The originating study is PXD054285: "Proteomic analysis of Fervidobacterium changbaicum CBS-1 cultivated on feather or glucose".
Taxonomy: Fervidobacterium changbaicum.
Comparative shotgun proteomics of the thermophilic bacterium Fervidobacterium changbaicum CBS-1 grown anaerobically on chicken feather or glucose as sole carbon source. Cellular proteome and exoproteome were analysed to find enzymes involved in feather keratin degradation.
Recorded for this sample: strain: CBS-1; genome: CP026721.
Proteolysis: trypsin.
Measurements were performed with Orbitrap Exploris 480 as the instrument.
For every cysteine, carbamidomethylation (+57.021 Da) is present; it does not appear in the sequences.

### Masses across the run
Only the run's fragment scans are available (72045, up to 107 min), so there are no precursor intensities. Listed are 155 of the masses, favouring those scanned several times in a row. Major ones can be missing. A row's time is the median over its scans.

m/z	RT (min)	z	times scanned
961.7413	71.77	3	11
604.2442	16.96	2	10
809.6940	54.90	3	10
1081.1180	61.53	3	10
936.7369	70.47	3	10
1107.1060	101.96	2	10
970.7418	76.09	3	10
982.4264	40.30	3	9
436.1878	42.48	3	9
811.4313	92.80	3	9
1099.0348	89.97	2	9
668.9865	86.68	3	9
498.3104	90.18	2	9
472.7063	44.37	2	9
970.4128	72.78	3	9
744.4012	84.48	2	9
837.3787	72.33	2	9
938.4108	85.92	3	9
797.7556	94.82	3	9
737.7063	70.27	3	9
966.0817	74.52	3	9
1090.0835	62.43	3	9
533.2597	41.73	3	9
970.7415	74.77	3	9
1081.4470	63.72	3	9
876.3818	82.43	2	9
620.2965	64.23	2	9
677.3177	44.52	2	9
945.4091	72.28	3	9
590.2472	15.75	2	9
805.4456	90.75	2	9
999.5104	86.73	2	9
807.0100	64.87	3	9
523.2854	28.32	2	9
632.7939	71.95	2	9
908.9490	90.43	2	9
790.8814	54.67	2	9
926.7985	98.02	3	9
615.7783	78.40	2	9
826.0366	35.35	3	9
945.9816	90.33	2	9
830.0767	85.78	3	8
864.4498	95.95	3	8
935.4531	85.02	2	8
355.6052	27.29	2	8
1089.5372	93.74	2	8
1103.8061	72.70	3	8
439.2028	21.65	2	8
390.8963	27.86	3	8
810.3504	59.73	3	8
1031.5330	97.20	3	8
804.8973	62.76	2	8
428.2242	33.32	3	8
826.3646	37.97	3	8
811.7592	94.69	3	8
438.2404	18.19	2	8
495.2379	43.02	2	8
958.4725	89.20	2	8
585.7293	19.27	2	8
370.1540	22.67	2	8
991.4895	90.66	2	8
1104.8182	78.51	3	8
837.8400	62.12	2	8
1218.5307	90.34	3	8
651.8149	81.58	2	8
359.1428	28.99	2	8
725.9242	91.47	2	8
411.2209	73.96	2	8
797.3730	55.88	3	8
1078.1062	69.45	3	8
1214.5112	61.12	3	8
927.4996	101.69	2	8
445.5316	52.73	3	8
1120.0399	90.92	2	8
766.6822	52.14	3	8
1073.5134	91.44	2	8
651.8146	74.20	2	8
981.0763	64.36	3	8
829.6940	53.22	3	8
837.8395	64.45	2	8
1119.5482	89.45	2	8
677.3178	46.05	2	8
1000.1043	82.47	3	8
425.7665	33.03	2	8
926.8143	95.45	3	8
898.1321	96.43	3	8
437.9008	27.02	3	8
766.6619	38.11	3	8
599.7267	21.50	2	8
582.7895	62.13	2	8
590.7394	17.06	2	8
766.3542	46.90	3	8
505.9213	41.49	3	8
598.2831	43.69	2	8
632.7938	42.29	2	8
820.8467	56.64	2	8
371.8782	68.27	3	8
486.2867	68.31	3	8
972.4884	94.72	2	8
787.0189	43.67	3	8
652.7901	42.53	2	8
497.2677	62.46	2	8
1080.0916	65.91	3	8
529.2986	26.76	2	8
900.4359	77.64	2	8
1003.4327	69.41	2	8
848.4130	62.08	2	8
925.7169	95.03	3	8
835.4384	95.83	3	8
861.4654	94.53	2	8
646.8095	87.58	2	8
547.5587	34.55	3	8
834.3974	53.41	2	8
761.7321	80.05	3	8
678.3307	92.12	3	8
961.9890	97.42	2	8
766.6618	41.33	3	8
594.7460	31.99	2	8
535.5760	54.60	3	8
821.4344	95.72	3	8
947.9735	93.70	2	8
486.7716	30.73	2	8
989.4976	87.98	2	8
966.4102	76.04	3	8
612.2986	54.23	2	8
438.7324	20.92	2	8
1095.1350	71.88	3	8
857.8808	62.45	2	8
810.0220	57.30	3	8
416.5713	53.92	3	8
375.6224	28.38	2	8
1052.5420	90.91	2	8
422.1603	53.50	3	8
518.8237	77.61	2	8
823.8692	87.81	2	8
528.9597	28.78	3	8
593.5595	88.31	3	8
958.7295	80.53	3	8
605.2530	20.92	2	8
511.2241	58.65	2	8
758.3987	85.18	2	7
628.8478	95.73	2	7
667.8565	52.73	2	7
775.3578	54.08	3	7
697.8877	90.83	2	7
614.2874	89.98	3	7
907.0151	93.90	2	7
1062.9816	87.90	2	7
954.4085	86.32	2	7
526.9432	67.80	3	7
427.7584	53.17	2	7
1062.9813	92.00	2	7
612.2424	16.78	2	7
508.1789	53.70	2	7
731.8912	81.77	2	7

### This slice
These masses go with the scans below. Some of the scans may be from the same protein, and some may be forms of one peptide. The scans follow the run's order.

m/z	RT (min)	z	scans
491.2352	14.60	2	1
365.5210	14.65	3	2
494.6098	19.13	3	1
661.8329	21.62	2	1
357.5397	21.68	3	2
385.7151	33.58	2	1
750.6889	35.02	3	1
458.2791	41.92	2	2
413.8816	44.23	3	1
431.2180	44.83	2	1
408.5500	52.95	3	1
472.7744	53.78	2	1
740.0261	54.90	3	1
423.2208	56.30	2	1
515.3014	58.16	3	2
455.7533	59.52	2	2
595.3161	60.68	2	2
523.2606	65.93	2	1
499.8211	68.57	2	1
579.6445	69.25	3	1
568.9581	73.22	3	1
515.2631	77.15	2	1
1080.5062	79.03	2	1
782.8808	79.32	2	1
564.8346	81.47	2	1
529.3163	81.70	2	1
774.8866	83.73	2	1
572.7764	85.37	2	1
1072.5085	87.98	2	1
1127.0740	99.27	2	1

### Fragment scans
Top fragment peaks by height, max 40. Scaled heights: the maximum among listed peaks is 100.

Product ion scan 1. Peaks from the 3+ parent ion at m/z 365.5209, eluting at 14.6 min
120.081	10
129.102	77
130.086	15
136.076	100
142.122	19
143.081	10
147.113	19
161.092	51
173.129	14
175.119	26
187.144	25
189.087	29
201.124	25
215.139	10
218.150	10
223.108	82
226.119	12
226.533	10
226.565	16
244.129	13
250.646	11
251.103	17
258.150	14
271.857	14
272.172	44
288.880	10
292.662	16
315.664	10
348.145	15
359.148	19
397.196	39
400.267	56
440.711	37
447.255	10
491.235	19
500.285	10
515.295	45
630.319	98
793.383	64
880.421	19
ID: ITSYDDKPR
Confidence: 99%
Close rivals: -
Peak annotations:
136.076	imm Y
161.092	int. TS-CO
175.119	y1
187.144	a2
189.087	int. TS
215.139	b2
223.108	int. SY-CO
244.129	int. DK
251.103	int. SY
258.150	y4 2+
272.172	y2
315.664	y5 2+
397.196	y6 2+
400.267	y3
440.711	y7 2+
491.235	y8 2+
515.295	y4
630.319	y5
793.383	y6
880.421	y7

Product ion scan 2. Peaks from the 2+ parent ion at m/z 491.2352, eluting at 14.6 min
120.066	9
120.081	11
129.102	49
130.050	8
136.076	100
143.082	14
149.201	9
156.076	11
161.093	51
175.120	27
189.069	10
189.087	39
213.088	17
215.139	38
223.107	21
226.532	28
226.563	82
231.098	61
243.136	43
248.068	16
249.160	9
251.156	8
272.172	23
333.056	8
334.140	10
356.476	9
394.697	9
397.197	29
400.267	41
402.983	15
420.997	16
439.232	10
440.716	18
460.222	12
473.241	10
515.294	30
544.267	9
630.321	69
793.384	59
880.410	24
Relative to scan 1, the neutral mass is about 113.09 Da lighter. Recurring here: that scan's y2, y3, y4, y5, y6, y6 2+, y7 and y7 2+.
ID: TSYDDKPR
Confidence: 99%
Close rivals: -
Peak annotations:
136.076	imm Y
161.093	a2
175.120	y1
189.087	b2
272.172	y2
334.140	b3-H2O
397.197	y6 2+
400.267	y3
440.716	y7 2+
515.294	y4
630.321	y5
793.384	y6
880.410	y7

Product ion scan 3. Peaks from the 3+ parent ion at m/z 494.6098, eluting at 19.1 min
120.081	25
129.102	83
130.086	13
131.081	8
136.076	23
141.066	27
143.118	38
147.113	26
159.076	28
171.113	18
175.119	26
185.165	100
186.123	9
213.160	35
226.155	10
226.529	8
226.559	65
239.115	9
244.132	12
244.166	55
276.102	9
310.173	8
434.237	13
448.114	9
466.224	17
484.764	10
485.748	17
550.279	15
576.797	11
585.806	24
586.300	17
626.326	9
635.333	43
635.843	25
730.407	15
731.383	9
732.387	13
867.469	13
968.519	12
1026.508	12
ID: VIVAMTHTAKGEPK
Confidence: 99%
Close rivals: -
Peak annotations:
129.102	y1-H2O
130.086	y1-NH3
143.118	int. VA-CO
147.113	y1
171.113	int. VA
185.165	a2
186.123	int. KG
213.160	b2
226.155	y2-H2O
239.115	int. TH
244.166	y2
434.237	y8 2+
484.764	y9 2+
550.279	y10 2+
576.797	y11-H2O 2+
585.806	y11 2+
626.326	y12-H2O 2+
635.333	y12 2+
730.407	y7
867.469	y8
968.519	y9

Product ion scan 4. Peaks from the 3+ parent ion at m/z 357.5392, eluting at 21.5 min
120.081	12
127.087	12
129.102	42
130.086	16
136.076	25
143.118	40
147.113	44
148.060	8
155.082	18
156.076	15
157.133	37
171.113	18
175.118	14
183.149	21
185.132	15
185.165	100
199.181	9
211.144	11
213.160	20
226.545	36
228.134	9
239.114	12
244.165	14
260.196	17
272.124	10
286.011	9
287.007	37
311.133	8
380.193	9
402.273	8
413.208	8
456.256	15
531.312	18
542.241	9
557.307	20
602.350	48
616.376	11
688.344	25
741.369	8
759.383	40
Compared with scan 3, this peptide measures about 411.21 Da lighter. Recurring here: scan 3's b2 and y1. Shifted by that mass, divided by the ion's charge: that scan's y8 to 456.256 (y4 here), y9 to 557.307 (y5 here), y11 2+ to 380.193 (y7 2+ here).
ID: VIVAMTHTAK
Confidence: 99%
Close rivals: -
Peak annotations:
129.102	y1-H2O
130.086	y1-NH3
147.113	y1
185.165	a2
213.160	b2
380.193	y7 2+
456.256	y4
557.307	y5
688.344	y6
741.369	y7-H2O
759.383	y7

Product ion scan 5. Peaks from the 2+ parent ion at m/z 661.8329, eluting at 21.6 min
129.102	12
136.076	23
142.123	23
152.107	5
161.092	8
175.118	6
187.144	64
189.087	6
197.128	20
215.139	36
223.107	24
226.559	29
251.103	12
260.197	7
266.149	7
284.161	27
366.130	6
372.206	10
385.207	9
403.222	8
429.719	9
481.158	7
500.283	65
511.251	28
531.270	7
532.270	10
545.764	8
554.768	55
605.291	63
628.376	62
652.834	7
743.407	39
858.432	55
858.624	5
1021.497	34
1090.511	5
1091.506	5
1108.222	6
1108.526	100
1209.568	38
Relative to scan 1, the neutral mass is about 228.11 Da heavier. Recurring here: scan 1's b2. Shifted by that mass, divided by the ion's charge: that scan's y2 to 500.283 (y4 here), y3 to 628.376 (y5 here), y4 to 743.407 (y6 here), y4 2+ to 372.206 (y6 2+ here), y5 to 858.432 (y7 here).
ID: ITSYDDKPRVE
Confidence: 99%
Close rivals: -
Peak annotations:
136.076	imm Y
161.092	int. TS-CO
187.144	a2
189.087	int. TS
197.128	b2-H2O
215.139	b2
223.107	int. SY-CO
251.103	int. SY
284.161	b3-H2O
366.130	int. SYD
372.206	y6 2+
429.719	y7 2+
481.158	int. SYDD
500.283	y4
511.251	y8 2+
545.764	y9-H2O 2+
554.768	y9 2+
605.291	y10 2+
628.376	y5
652.834	precursor-H2O 2+
743.407	y6
858.432	y7
1021.497	y8
1090.511	y9-H2O
1091.506	y9-NH3
1108.526	y9
1209.568	y10

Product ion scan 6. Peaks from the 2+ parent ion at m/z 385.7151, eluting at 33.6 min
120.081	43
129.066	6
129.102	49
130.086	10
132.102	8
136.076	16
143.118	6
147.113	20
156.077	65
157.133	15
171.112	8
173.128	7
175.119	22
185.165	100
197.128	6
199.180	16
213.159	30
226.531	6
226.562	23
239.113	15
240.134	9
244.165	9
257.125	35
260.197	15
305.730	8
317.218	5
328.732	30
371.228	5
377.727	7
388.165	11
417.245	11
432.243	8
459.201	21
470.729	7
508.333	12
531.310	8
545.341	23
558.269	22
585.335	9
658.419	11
Compared with scan 4, the neutral mass is about 300.18 Da lighter. Shared peaks include that scan's b2. Moved by the same mass: scan 4's y4 to 156.077 (y1 here), y5 to 257.125 (y2 here), y6 to 388.165 (y3 here), y7 to 459.201 (y4 here).
ID: VIVAMTH
Confidence: 99%
Close rivals: -
Peak annotations:
143.118	int. VA-CO
156.077	y1
171.112	int. VA
185.165	a2
213.159	b2
239.113	y2-H2O
257.125	y2
388.165	y3
459.201	y4
558.269	y5

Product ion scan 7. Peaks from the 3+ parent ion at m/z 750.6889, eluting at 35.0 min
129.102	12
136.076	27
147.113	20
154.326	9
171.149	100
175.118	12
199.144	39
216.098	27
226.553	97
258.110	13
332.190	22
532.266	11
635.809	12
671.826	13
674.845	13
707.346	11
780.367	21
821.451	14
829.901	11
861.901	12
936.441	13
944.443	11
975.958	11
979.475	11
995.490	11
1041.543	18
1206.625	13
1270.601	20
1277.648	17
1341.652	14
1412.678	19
ID: VVTNNYM[Oxidation]AAGGDGYTM[Oxidation]LKGQK
Confidence: 99%
Close rivals: -
Peak annotations:
129.102	y1-H2O
136.076	imm Y
147.113	y1
171.149	a2
199.144	b2
216.098	int. TN
332.190	y3
635.809	y12 2+
780.367	y15 2+
821.451	y7
829.901	y16-CH4SO 2+
861.901	y16 2+
1041.543	y9
1270.601	y12
1277.648	y13-CH4SO
1341.652	y13
1412.678	y14

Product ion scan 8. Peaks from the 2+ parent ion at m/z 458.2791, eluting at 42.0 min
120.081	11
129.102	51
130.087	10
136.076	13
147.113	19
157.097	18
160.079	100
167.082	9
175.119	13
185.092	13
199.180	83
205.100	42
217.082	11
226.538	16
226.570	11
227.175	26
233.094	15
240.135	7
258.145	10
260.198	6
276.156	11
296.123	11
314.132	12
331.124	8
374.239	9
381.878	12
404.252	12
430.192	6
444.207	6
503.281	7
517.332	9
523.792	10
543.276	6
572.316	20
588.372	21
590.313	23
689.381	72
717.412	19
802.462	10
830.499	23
ID: LIVSENLK
Confidence: 99%
Close rivals: -
Peak annotations:
129.102	y1-H2O
130.087	y1-NH3
147.113	y1
199.180	a2
227.175	b2
260.198	y2
331.124	int. SEN
374.239	y3
430.192	int. VSEN
444.207	int. SENL
503.281	y4
590.313	y5
689.381	y6
802.462	y7
Looks chimeric with: MTPSELEALKEK [z=3] - b2 233.094, y2 276.156, y3 404.252, y4 517.332, y5 588.372, y6 717.412, y7 830.499

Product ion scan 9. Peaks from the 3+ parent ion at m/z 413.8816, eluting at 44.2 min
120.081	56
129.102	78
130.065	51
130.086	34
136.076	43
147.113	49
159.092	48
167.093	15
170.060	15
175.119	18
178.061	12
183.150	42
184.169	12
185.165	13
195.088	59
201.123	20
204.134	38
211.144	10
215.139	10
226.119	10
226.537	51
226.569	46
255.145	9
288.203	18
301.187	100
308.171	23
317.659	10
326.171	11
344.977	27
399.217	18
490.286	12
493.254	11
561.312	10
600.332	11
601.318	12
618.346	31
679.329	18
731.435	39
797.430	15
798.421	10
ID: GHLANWM[Oxidation]IPGK
Confidence: 99%
Close rivals: -
Peak annotations:
129.102	y1-H2O
130.086	y1-NH3
147.113	y1
159.092	imm W
167.093	a2
195.088	b2
204.134	y2
301.187	y3
308.171	b3
493.254	b5
561.312	y5
679.329	b6
797.430	y7-CH4SO

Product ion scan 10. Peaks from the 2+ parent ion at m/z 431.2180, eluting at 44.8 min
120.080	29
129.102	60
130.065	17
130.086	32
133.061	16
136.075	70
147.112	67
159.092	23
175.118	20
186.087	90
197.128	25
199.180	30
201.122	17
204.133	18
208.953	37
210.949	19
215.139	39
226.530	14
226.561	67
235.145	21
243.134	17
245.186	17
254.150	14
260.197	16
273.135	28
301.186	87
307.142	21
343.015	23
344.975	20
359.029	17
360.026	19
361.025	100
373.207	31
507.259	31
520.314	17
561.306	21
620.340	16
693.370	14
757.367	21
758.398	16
Compared with scan 9, the neutral mass is about 378.20 Da lighter. Shared peaks include scan 9's y1, y2, y3 and y5.
ID: NWM[Oxidation]IPGK
Confidence: 98%
Close rivals: -
Peak annotations:
129.102	y1-H2O
130.086	y1-NH3
147.112	y1
159.092	imm W
204.133	y2
273.135	a2
301.186	y3
561.306	y5

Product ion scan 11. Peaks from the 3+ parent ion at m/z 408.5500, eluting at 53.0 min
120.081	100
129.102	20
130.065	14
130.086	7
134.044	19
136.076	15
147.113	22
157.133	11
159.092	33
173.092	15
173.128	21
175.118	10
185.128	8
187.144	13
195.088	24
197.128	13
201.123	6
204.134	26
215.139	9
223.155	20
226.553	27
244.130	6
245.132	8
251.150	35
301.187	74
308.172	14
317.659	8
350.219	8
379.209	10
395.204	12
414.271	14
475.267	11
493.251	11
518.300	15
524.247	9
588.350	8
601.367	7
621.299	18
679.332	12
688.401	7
Relative to scan 9, this peptide measures about 15.99 Da lighter. Recurring here: scan 9's b2, b3, b5, b6, y1, y2 and y3.
ID: GHLANWMIPGK
Confidence: 99%
Close rivals: -
Peak annotations:
129.102	y1-H2O
130.086	y1-NH3
147.113	y1
159.092	imm W
195.088	b2
204.134	y2
301.187	y3
308.172	b3
379.209	b4
414.271	y4
493.251	b5
679.332	b6

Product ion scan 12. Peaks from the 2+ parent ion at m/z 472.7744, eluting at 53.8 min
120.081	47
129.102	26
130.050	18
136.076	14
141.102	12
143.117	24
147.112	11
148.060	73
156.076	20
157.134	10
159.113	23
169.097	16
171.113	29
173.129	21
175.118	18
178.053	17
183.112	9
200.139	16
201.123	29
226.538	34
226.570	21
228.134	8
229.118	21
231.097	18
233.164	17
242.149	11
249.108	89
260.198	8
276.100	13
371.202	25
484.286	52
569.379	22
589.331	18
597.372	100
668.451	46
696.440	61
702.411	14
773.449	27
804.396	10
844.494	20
ID: RVDLIVTE
Confidence: 99%
Close rivals: -
Peak annotations:
130.050	y1-H2O
148.060	y1
173.129	int. VT-CO
183.112	int. VT-H2O
201.123	int. VT
229.118	int. DL
231.097	y2-H2O
249.108	y2
371.202	b3
484.286	b4
569.379	a5
597.372	b5
696.440	b6

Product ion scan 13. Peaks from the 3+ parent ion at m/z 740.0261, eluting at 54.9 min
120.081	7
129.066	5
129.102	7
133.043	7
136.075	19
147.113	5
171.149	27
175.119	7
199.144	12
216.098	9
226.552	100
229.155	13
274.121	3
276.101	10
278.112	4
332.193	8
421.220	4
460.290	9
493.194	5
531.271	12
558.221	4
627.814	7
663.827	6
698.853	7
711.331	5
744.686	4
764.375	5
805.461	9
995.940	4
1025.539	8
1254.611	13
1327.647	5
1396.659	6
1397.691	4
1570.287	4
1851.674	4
Against scan 7, this peptide measures about 31.99 Da lighter. Recurring here: that scan's b2, y1 and y3. Shifted by that mass, divided by the ion's charge: scan 7's y15 2+ to 764.375.
ID: VVTNNYMAAGGDGYTMLKGQK
Confidence: 90%
Close rivals: -
Peak annotations:
129.102	y1-H2O
136.075	imm Y
147.113	y1
171.149	a2
199.144	b2
274.121	int. MAA
332.193	y3
460.290	y4
627.814	y12 2+
698.853	y14 2+
764.375	y15 2+
805.461	y7
1025.539	y9
1254.611	y12

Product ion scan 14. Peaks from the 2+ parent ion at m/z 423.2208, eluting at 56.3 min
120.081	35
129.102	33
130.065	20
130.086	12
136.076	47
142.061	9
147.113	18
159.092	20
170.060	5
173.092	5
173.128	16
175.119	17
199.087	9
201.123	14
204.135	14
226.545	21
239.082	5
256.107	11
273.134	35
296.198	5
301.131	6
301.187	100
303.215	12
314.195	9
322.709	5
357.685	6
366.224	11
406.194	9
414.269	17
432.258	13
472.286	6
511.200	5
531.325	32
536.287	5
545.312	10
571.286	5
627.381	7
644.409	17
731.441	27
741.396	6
Against scan 10, this peptide measures about 15.99 Da lighter. The peaks in common include that scan's y1, y2 and y3. Moved by the same mass: that scan's y5 to 545.312.
ID: NWMIPGK
Confidence: 99%
Close rivals: -
Peak annotations:
129.102	y1-H2O
130.086	y1-NH3
147.113	y1
159.092	imm W
204.135	y2
273.134	a2
301.131	b2
301.187	y3
357.685	y6-NH3 2+
414.269	y4
545.312	y5

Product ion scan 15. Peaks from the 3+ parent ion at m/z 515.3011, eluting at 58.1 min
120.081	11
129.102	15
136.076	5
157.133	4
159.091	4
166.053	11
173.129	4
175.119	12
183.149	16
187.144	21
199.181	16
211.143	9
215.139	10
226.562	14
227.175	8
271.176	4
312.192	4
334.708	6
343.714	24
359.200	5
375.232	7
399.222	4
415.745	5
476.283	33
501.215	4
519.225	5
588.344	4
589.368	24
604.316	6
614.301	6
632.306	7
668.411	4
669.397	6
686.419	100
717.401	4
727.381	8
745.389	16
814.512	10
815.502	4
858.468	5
ID: ILKECTLPLTSIR
Confidence: 99%
Close rivals: -
Peak annotations:
175.119	y1
183.149	int. LP-CO
187.144	int. TL-CO
199.181	a2
211.143	int. LP
215.139	int. TL
227.175	b2
271.176	y2-NH3
312.192	int. TLP
334.708	y6-H2O 2+
343.714	y6 2+
375.232	y3
399.222	int. PLTS
476.283	y4
519.225	int. KECT
589.368	y5
668.411	y6-H2O
669.397	y6-NH3
686.419	y6
717.401	a6
727.381	b6-H2O
745.389	b6
858.468	b7

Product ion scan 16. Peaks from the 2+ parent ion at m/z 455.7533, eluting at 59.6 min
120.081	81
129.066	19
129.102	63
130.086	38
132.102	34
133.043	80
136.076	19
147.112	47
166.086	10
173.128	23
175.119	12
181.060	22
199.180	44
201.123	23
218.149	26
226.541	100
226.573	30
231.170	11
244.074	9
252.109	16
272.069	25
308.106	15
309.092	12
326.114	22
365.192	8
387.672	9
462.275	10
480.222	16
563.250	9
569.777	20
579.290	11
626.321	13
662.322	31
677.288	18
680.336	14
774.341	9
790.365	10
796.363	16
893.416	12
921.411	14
ID: GGHLDVTVL
Confidence: 90%
Close rivals: -
Peak annotations:
132.102	y1
231.170	y2
252.109	b3
365.192	b4
480.222	b5
579.290	b6
662.322	b7-H2O
680.336	b7

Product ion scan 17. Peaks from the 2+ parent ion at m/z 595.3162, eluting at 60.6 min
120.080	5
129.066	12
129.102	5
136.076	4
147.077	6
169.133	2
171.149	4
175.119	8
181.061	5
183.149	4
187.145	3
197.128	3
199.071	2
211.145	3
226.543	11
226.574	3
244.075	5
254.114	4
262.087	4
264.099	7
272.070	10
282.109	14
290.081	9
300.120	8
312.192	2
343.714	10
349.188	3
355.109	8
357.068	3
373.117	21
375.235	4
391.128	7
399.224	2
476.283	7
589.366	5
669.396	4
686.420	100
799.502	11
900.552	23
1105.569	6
Relative to scan 15, the neutral mass is about 354.26 Da lighter. Shared peaks include that scan's y1, y3, y4, y5, y6 and y6 2+. Moved by the same mass: that scan's b6 to 391.128 (b3 here).
ID: ECTLPLTSIR
Confidence: 99%
Close rivals: -
Peak annotations:
175.119	y1
183.149	int. LP-CO
211.145	int. LP
262.087	a2
272.070	b2-H2O
290.081	b2
312.192	int. TLP
343.714	y6 2+
373.117	b3-H2O
375.235	y3
391.128	b3
399.224	int. PLTS
476.283	y4
589.366	y5
669.396	y6-NH3
686.420	y6
799.502	y7
900.552	y8

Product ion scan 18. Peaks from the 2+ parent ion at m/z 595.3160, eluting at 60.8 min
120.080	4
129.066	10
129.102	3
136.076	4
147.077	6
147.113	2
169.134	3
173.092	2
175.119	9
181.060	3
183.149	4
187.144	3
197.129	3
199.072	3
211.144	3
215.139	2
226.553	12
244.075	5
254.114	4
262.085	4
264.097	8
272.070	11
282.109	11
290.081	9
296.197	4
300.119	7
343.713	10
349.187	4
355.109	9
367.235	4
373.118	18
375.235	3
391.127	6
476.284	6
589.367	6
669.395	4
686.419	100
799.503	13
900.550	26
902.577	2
The same precursor as scan 17 and at about the same time. Shared peaks include scan 17's y1, y3, y4, y5, y6, y6 2+, y7 and y8.
ID: ECTLPLTSIR
Confidence: 99%
Close rivals: -
Peak annotations:
175.119	y1
183.149	int. LP-CO
187.144	int. TL-CO
197.129	int. TL-H2O
211.144	int. LP
215.139	int. TL
262.085	a2
272.070	b2-H2O
290.081	b2
343.713	y6 2+
373.118	b3-H2O
375.235	y3
391.127	b3
476.284	y4
589.367	y5
669.395	y6-NH3
686.419	y6
799.503	y7
900.550	y8

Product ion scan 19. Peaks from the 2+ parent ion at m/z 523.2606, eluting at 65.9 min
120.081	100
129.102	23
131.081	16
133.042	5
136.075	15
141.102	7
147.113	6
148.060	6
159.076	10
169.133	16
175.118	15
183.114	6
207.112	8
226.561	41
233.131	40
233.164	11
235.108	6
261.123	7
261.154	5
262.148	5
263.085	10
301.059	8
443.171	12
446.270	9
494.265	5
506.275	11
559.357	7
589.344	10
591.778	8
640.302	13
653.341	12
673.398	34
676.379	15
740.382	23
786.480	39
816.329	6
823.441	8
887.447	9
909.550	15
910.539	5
ID: SAFSFAM[Oxidation]IR
Confidence: 99%
Close rivals: -
Peak annotations:
120.081	imm F
131.081	a2
159.076	b2
175.118	y1
506.275	y4
589.344	y5-CH4SO
653.341	y5
676.379	y6-CH4SO
740.382	y6
823.441	y7-CH4SO
887.447	y7

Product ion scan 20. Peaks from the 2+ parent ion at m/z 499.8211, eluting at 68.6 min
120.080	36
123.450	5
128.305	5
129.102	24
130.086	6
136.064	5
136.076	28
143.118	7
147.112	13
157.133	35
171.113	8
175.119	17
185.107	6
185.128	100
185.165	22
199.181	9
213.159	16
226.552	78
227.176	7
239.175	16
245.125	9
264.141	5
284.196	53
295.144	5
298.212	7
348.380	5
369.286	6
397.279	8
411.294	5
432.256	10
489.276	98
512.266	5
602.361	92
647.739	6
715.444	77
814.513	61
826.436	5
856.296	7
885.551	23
ID: IAVLLGGISR
Confidence: 99%
Close rivals: -
Peak annotations:
143.118	int. AV-CO
157.133	a2
171.113	int. AV
175.119	y1
185.128	b2
185.165	int. VL-CO
199.181	int. LL-CO
213.159	int. VL
227.176	int. LL
245.125	y2-NH3
284.196	b3
369.286	a4
397.279	b4
432.256	y4
489.276	y5
602.361	y6
715.444	y7
814.513	y8
885.551	y9

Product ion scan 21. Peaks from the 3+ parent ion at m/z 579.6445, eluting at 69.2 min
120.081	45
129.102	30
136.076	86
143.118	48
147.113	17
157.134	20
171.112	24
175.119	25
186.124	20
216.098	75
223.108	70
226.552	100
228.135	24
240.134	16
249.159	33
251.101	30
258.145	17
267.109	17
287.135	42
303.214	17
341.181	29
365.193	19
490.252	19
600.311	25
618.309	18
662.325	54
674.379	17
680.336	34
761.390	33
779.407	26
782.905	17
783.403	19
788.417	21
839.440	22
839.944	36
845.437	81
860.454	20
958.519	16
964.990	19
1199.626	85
Relative to scan 16, the neutral mass is about 826.42 Da heavier. The peaks in common include that scan's b4 and b7. Shifted by that mass: that scan's y1 to 958.519 (y9 here).
ID: GGHLDVTVLGGLQVDEK
Confidence: 99%
Close rivals: -
Peak annotations:
129.102	y1-H2O
147.113	y1
228.135	int. LGG
258.145	y2-H2O
365.193	b4
490.252	y4
618.309	y5
662.325	b7-H2O
680.336	b7
761.390	b8-H2O
779.407	b8
788.417	y7
845.437	y8
958.519	y9

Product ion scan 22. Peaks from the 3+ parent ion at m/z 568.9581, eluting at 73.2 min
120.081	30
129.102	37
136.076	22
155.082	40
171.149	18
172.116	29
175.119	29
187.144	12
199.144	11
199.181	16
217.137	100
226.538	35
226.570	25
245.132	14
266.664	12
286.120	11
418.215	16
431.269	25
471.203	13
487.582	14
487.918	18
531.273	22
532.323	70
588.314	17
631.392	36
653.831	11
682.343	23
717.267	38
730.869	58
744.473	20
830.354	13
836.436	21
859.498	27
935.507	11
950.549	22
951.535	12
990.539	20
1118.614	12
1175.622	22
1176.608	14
ID: MIPGMGGAMDLVTGAKR
Confidence: 99%
Close rivals: -
Peak annotations:
155.082	int. PG
175.119	y1
217.137	a2
245.132	b2
266.664	y5 2+
286.120	int. PGM
431.269	y4
471.203	int. PGMGGA
487.582	y15 3+
487.918	y15 3+ isotope
532.323	y5
588.314	y12 2+
631.392	y6
653.831	y13 2+
682.343	y14 2+
730.869	y15 2+
744.473	y7
859.498	y8
990.539	y9
1118.614	y11
1175.622	y12

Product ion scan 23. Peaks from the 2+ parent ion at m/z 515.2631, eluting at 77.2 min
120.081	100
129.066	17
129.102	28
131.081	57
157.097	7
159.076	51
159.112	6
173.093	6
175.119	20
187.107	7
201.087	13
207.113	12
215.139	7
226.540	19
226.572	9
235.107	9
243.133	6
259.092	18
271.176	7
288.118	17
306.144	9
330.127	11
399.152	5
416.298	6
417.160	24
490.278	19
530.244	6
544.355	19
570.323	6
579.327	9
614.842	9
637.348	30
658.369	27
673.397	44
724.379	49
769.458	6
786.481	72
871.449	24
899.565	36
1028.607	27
Against scan 19, this peptide measures about 15.99 Da lighter. Shared peaks include that scan's b2 and y1. Shifted by that mass: that scan's y4 to 490.278, y5 to 637.348, y6 to 724.379, y7 to 871.449.
ID: SAFSFAMIR
Confidence: 99%
Close rivals: -
Peak annotations:
120.081	imm F
131.081	a2
159.076	b2
175.119	y1
207.113	int. FS-CO
235.107	int. FS
271.176	y2-NH3
306.144	b3
490.278	y4
637.348	y5
724.379	y6
871.449	y7

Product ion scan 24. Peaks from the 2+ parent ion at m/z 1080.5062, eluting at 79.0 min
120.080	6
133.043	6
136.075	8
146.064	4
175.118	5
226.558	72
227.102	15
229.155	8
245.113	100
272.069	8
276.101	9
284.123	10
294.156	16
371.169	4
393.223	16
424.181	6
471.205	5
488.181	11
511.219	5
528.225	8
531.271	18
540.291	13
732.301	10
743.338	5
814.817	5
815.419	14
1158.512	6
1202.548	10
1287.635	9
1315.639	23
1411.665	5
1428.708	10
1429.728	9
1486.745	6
ID: GVHVFFQSENGIIGM[Oxidation]GPEPE
Confidence: 99%
Close rivals: -
Peak annotations:
120.080	imm F
227.102	y2-H2O
245.113	y2
284.123	int. GPE
294.156	b3
393.223	b4
471.205	y4
528.225	y5
531.271	int. HVFF
540.291	b5
732.301	y7
815.419	b7
1202.548	b11
1287.635	a12
1315.639	b12
1428.708	b13

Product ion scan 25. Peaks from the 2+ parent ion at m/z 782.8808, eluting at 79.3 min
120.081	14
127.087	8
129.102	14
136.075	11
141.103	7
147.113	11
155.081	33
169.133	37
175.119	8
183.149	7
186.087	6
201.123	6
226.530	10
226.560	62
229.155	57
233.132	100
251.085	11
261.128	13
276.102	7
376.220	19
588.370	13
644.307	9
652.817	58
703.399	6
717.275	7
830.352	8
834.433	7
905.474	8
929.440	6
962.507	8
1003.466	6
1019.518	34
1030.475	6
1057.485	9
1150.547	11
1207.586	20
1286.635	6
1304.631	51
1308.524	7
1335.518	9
ID: M[Oxidation]IPGMGGAMDLVTGAK
Confidence: 99%
Close rivals: -
Peak annotations:
127.087	int. PG-CO
129.102	y1-H2O
147.113	y1
155.081	int. PG
186.087	int. GGA
201.123	y2-NH3
233.132	a2
261.128	b2
376.220	y4
588.370	y6
644.307	y14-NH3 2+
652.817	y14 2+
703.399	y7
834.433	y8
905.474	y9
962.507	y10
1019.518	y11
1150.547	y12
1207.586	y13
1286.635	y14-H2O
1304.631	y14

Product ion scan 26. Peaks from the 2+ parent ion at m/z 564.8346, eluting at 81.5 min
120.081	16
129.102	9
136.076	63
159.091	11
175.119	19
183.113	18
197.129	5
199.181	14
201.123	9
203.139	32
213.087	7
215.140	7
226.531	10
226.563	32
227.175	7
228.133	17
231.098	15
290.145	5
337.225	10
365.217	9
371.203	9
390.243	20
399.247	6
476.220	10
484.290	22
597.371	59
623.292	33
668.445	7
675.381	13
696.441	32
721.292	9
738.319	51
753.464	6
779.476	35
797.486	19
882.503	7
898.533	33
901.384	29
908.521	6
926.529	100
Relative to scan 12, this peptide measures about 184.12 Da heavier. Recurring here: scan 12's b3, b4, b5 and b6.
ID: RVDLIVTELA
Confidence: 99%
Close rivals: -
Peak annotations:
183.113	int. VT-H2O
199.181	int. LI-CO
201.123	int. VT
203.139	y2
213.087	int. TE-H2O
227.175	int. LI
231.098	int. TE
371.203	b3
390.243	b7-H2O 2+
399.247	b7 2+
484.290	b4
597.371	b5
668.445	a6
696.441	b6
779.476	b7-H2O
797.486	b7
898.533	a8
908.521	b8-H2O
926.529	b8

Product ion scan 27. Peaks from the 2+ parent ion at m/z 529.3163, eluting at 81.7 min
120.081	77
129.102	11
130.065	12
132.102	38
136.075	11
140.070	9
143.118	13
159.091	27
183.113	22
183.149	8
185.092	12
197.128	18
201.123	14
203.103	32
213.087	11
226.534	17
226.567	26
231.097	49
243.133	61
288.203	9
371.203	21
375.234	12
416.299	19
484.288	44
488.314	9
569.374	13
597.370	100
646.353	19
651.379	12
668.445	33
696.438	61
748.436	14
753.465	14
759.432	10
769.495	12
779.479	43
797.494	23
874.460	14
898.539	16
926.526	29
Compared with scan 26, the neutral mass is about 71.04 Da lighter. Recurring here: that scan's b3, b4, b5, b6 and b8. Shifted by that mass: scan 26's y2 to 132.102 (y1 here).
ID: RVDLIVTEL
Confidence: 99%
Close rivals: -
Peak annotations:
132.102	y1
183.113	int. VT-H2O
201.123	int. VT
203.103	int. TE-CO
213.087	int. TE-H2O
231.097	int. TE
243.133	y2-H2O
371.203	b3
484.288	b4
569.374	a5
597.370	b5
668.445	a6
696.438	b6
779.479	b7-H2O
898.539	a8
926.526	b8

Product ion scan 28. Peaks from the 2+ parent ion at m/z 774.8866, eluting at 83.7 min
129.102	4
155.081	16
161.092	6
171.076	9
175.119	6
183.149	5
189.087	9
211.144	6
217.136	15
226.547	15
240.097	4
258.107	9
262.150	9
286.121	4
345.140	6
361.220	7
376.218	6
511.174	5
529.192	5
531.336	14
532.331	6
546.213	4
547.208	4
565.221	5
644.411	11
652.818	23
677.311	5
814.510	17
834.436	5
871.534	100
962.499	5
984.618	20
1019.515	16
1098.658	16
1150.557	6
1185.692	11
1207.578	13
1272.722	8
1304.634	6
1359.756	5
Against scan 25, the neutral mass is about 15.99 Da lighter. Recurring here: that scan's y4, y8, y10, y11, y12, y13, y14 and y14 2+.
ID: MIPGMGGAMDLVTGAK
Confidence: 90%
Close rivals: -
Peak annotations:
129.102	y1-H2O
217.136	a2
286.121	int. PGM
376.218	y4
652.818	y14 2+
834.436	y8
962.499	y10
1019.515	y11
1150.557	y12
1207.578	y13
1304.634	y14

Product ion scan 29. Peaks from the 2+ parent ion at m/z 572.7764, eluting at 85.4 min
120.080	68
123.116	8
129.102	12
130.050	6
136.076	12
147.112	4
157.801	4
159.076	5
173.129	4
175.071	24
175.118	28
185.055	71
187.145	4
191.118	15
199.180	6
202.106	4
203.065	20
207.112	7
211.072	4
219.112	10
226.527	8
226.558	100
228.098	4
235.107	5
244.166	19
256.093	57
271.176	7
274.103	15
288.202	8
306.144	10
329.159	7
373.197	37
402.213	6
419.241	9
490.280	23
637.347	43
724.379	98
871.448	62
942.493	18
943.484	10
Against scan 23, the neutral mass is about 115.03 Da heavier. The peaks in common include scan 23's y1, y4, y5, y6 and y7. Moved by the same mass: scan 23's b2 to 274.103 (b3 here).
ID: DSAFSFAMIR
Confidence: 99%
Close rivals: -
Peak annotations:
120.080	imm F
159.076	int. SA
175.071	a2
175.118	y1
185.055	b2-H2O
191.118	int. AF-CO
203.065	b2
207.112	int. FS-CO
219.112	int. AF
235.107	int. FS
256.093	b3-H2O
271.176	y2-NH3
274.103	b3
288.202	y2
306.144	int. SAF
402.213	y3-NH3
419.241	y3
490.280	y4
637.347	y5
724.379	y6
871.448	y7

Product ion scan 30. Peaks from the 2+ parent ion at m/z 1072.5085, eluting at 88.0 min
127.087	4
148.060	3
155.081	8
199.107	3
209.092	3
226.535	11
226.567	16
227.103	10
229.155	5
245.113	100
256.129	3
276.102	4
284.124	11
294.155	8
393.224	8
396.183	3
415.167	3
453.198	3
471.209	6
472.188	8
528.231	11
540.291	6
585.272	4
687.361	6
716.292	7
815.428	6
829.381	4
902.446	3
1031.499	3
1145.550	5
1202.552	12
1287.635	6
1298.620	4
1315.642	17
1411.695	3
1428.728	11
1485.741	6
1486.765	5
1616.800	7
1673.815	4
Relative to scan 24, this peptide measures about 16.00 Da lighter. The peaks in common include scan 24's b5, b7, b11, b12, b13, y2, y4 and y5. Moved by the same mass: that scan's y7 to 716.292.
ID: GVHVFFQSENGIIGMGPEPE
Confidence: 99%
Close rivals: -
Peak annotations:
127.087	int. GP-CO
148.060	y1
155.081	int. GP
227.103	y2-H2O
245.113	y2
284.124	int. GPE
294.155	b3
393.224	b4
415.167	int. MGPE
453.198	y4-H2O
471.209	y4
528.231	y5
540.291	b5
687.361	b6
716.292	y7
815.428	b7
829.381	y8
902.446	b8
1031.499	b9
1145.550	b10
1202.552	b11
1298.620	b12-NH3
1315.642	b12
1411.695	b13-NH3
1428.728	b13
1485.741	b14
1616.800	b15
1673.815	b16

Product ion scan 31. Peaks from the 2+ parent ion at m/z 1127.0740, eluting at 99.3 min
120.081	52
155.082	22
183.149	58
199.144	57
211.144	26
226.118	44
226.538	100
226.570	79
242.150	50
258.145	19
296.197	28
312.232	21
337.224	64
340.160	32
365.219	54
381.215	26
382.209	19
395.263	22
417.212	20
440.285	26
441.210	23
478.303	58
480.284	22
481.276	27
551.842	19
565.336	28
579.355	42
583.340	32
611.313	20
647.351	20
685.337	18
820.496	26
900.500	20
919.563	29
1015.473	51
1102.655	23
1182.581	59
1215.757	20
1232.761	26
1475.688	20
ID: not identified

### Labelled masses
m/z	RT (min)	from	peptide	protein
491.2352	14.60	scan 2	TSYDDKPR	Bifunctional UDP-sugar hydrolase/5'-nucleotidase (A0ABX5QQ00)
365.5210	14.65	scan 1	ITSYDDKPR	Bifunctional UDP-sugar hydrolase/5'-nucleotidase (A0ABX5QQ00)
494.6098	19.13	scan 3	VIVAMTHTAKGEPK	CoA transferase subunit B (A0AAE5XDL9)
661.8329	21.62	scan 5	ITSYDDKPRVE	Bifunctional UDP-sugar hydrolase/5'-nucleotidase (A0ABX5QQ00)
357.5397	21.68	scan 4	VIVAMTHTAK	CoA transferase subunit B (A0AAE5XDL9)
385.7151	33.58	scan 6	VIVAMTH	CoA transferase subunit B (A0AAE5XDL9)
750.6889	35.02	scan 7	VVTNNYM[Oxidation]AAGGDGYTM[Oxidation]LKGQK	Bifunctional UDP-sugar hydrolase/5'-nucleotidase (A0ABX5QQ00)
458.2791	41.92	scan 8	LIVSENLK	CoA transferase subunit B (A0AAE5XDL9)
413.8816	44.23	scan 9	GHLANWM[Oxidation]IPGK	CoA transferase subunit B (A0AAE5XDL9)
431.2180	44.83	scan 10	NWM[Oxidation]IPGK	CoA transferase subunit B (A0AAE5XDL9)
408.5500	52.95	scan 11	GHLANWMIPGK	CoA transferase subunit B (A0AAE5XDL9)
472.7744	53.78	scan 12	RVDLIVTE	CoA transferase subunit B (A0AAE5XDL9)
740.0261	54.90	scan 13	VVTNNYMAAGGDGYTMLKGQK	Bifunctional UDP-sugar hydrolase/5'-nucleotidase (A0ABX5QQ00)
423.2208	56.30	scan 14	NWMIPGK	CoA transferase subunit B (A0AAE5XDL9)
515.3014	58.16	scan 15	ILKECTLPLTSIR	CoA transferase subunit B (A0AAE5XDL9)
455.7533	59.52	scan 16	GGHLDVTVL	CoA transferase subunit B (A0AAE5XDL9)
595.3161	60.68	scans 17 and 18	ECTLPLTSIR	CoA transferase subunit B (A0AAE5XDL9)
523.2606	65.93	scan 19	SAFSFAM[Oxidation]IR	CoA transferase subunit B (A0AAE5XDL9)
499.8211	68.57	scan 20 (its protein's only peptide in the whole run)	IAVLLGGISR	ddl (rests on one peptide)
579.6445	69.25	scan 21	GGHLDVTVLGGLQVDEK	CoA transferase subunit B (A0AAE5XDL9)
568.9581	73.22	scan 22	MIPGMGGAMDLVTGAKR	CoA transferase subunit B (A0AAE5XDL9)
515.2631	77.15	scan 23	SAFSFAMIR	CoA transferase subunit B (A0AAE5XDL9)
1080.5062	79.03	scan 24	GVHVFFQSENGIIGM[Oxidation]GPEPE	CoA transferase subunit B (A0AAE5XDL9)
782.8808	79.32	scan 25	M[Oxidation]IPGMGGAMDLVTGAK	CoA transferase subunit B (A0AAE5XDL9)
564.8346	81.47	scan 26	RVDLIVTELA	CoA transferase subunit B (A0AAE5XDL9)
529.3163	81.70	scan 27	RVDLIVTEL	CoA transferase subunit B (A0AAE5XDL9)
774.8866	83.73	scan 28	MIPGMGGAMDLVTGAK	CoA transferase subunit B (A0AAE5XDL9)
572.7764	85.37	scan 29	DSAFSFAMIR	CoA transferase subunit B (A0AAE5XDL9)
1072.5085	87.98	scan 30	GVHVFFQSENGIIGMGPEPE	CoA transferase subunit B (A0AAE5XDL9)
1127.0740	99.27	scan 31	no label	-

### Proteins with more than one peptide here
- Scans 1, 2, 5, 7 and 13: 4 peptides of Bifunctional UDP-sugar hydrolase/5'-nucleotidase (CBS1_01430, A0ABX5QQ00). These scans cover residues 452-472 and 496-506 of its 508 residues.
- Scans 3, 4, 6, 8, 9, 10, 11, 12, 14, 15, 16, 17, 18, 19, 21, 22, 23, 24, 25, 26, 27, 28, 29 and 30: 18 peptides of CoA transferase subunit B (CBS1_00050, A0AAE5XDL9). These scans cover residues 38-57, 83-174 and 205-212 of its 214 residues.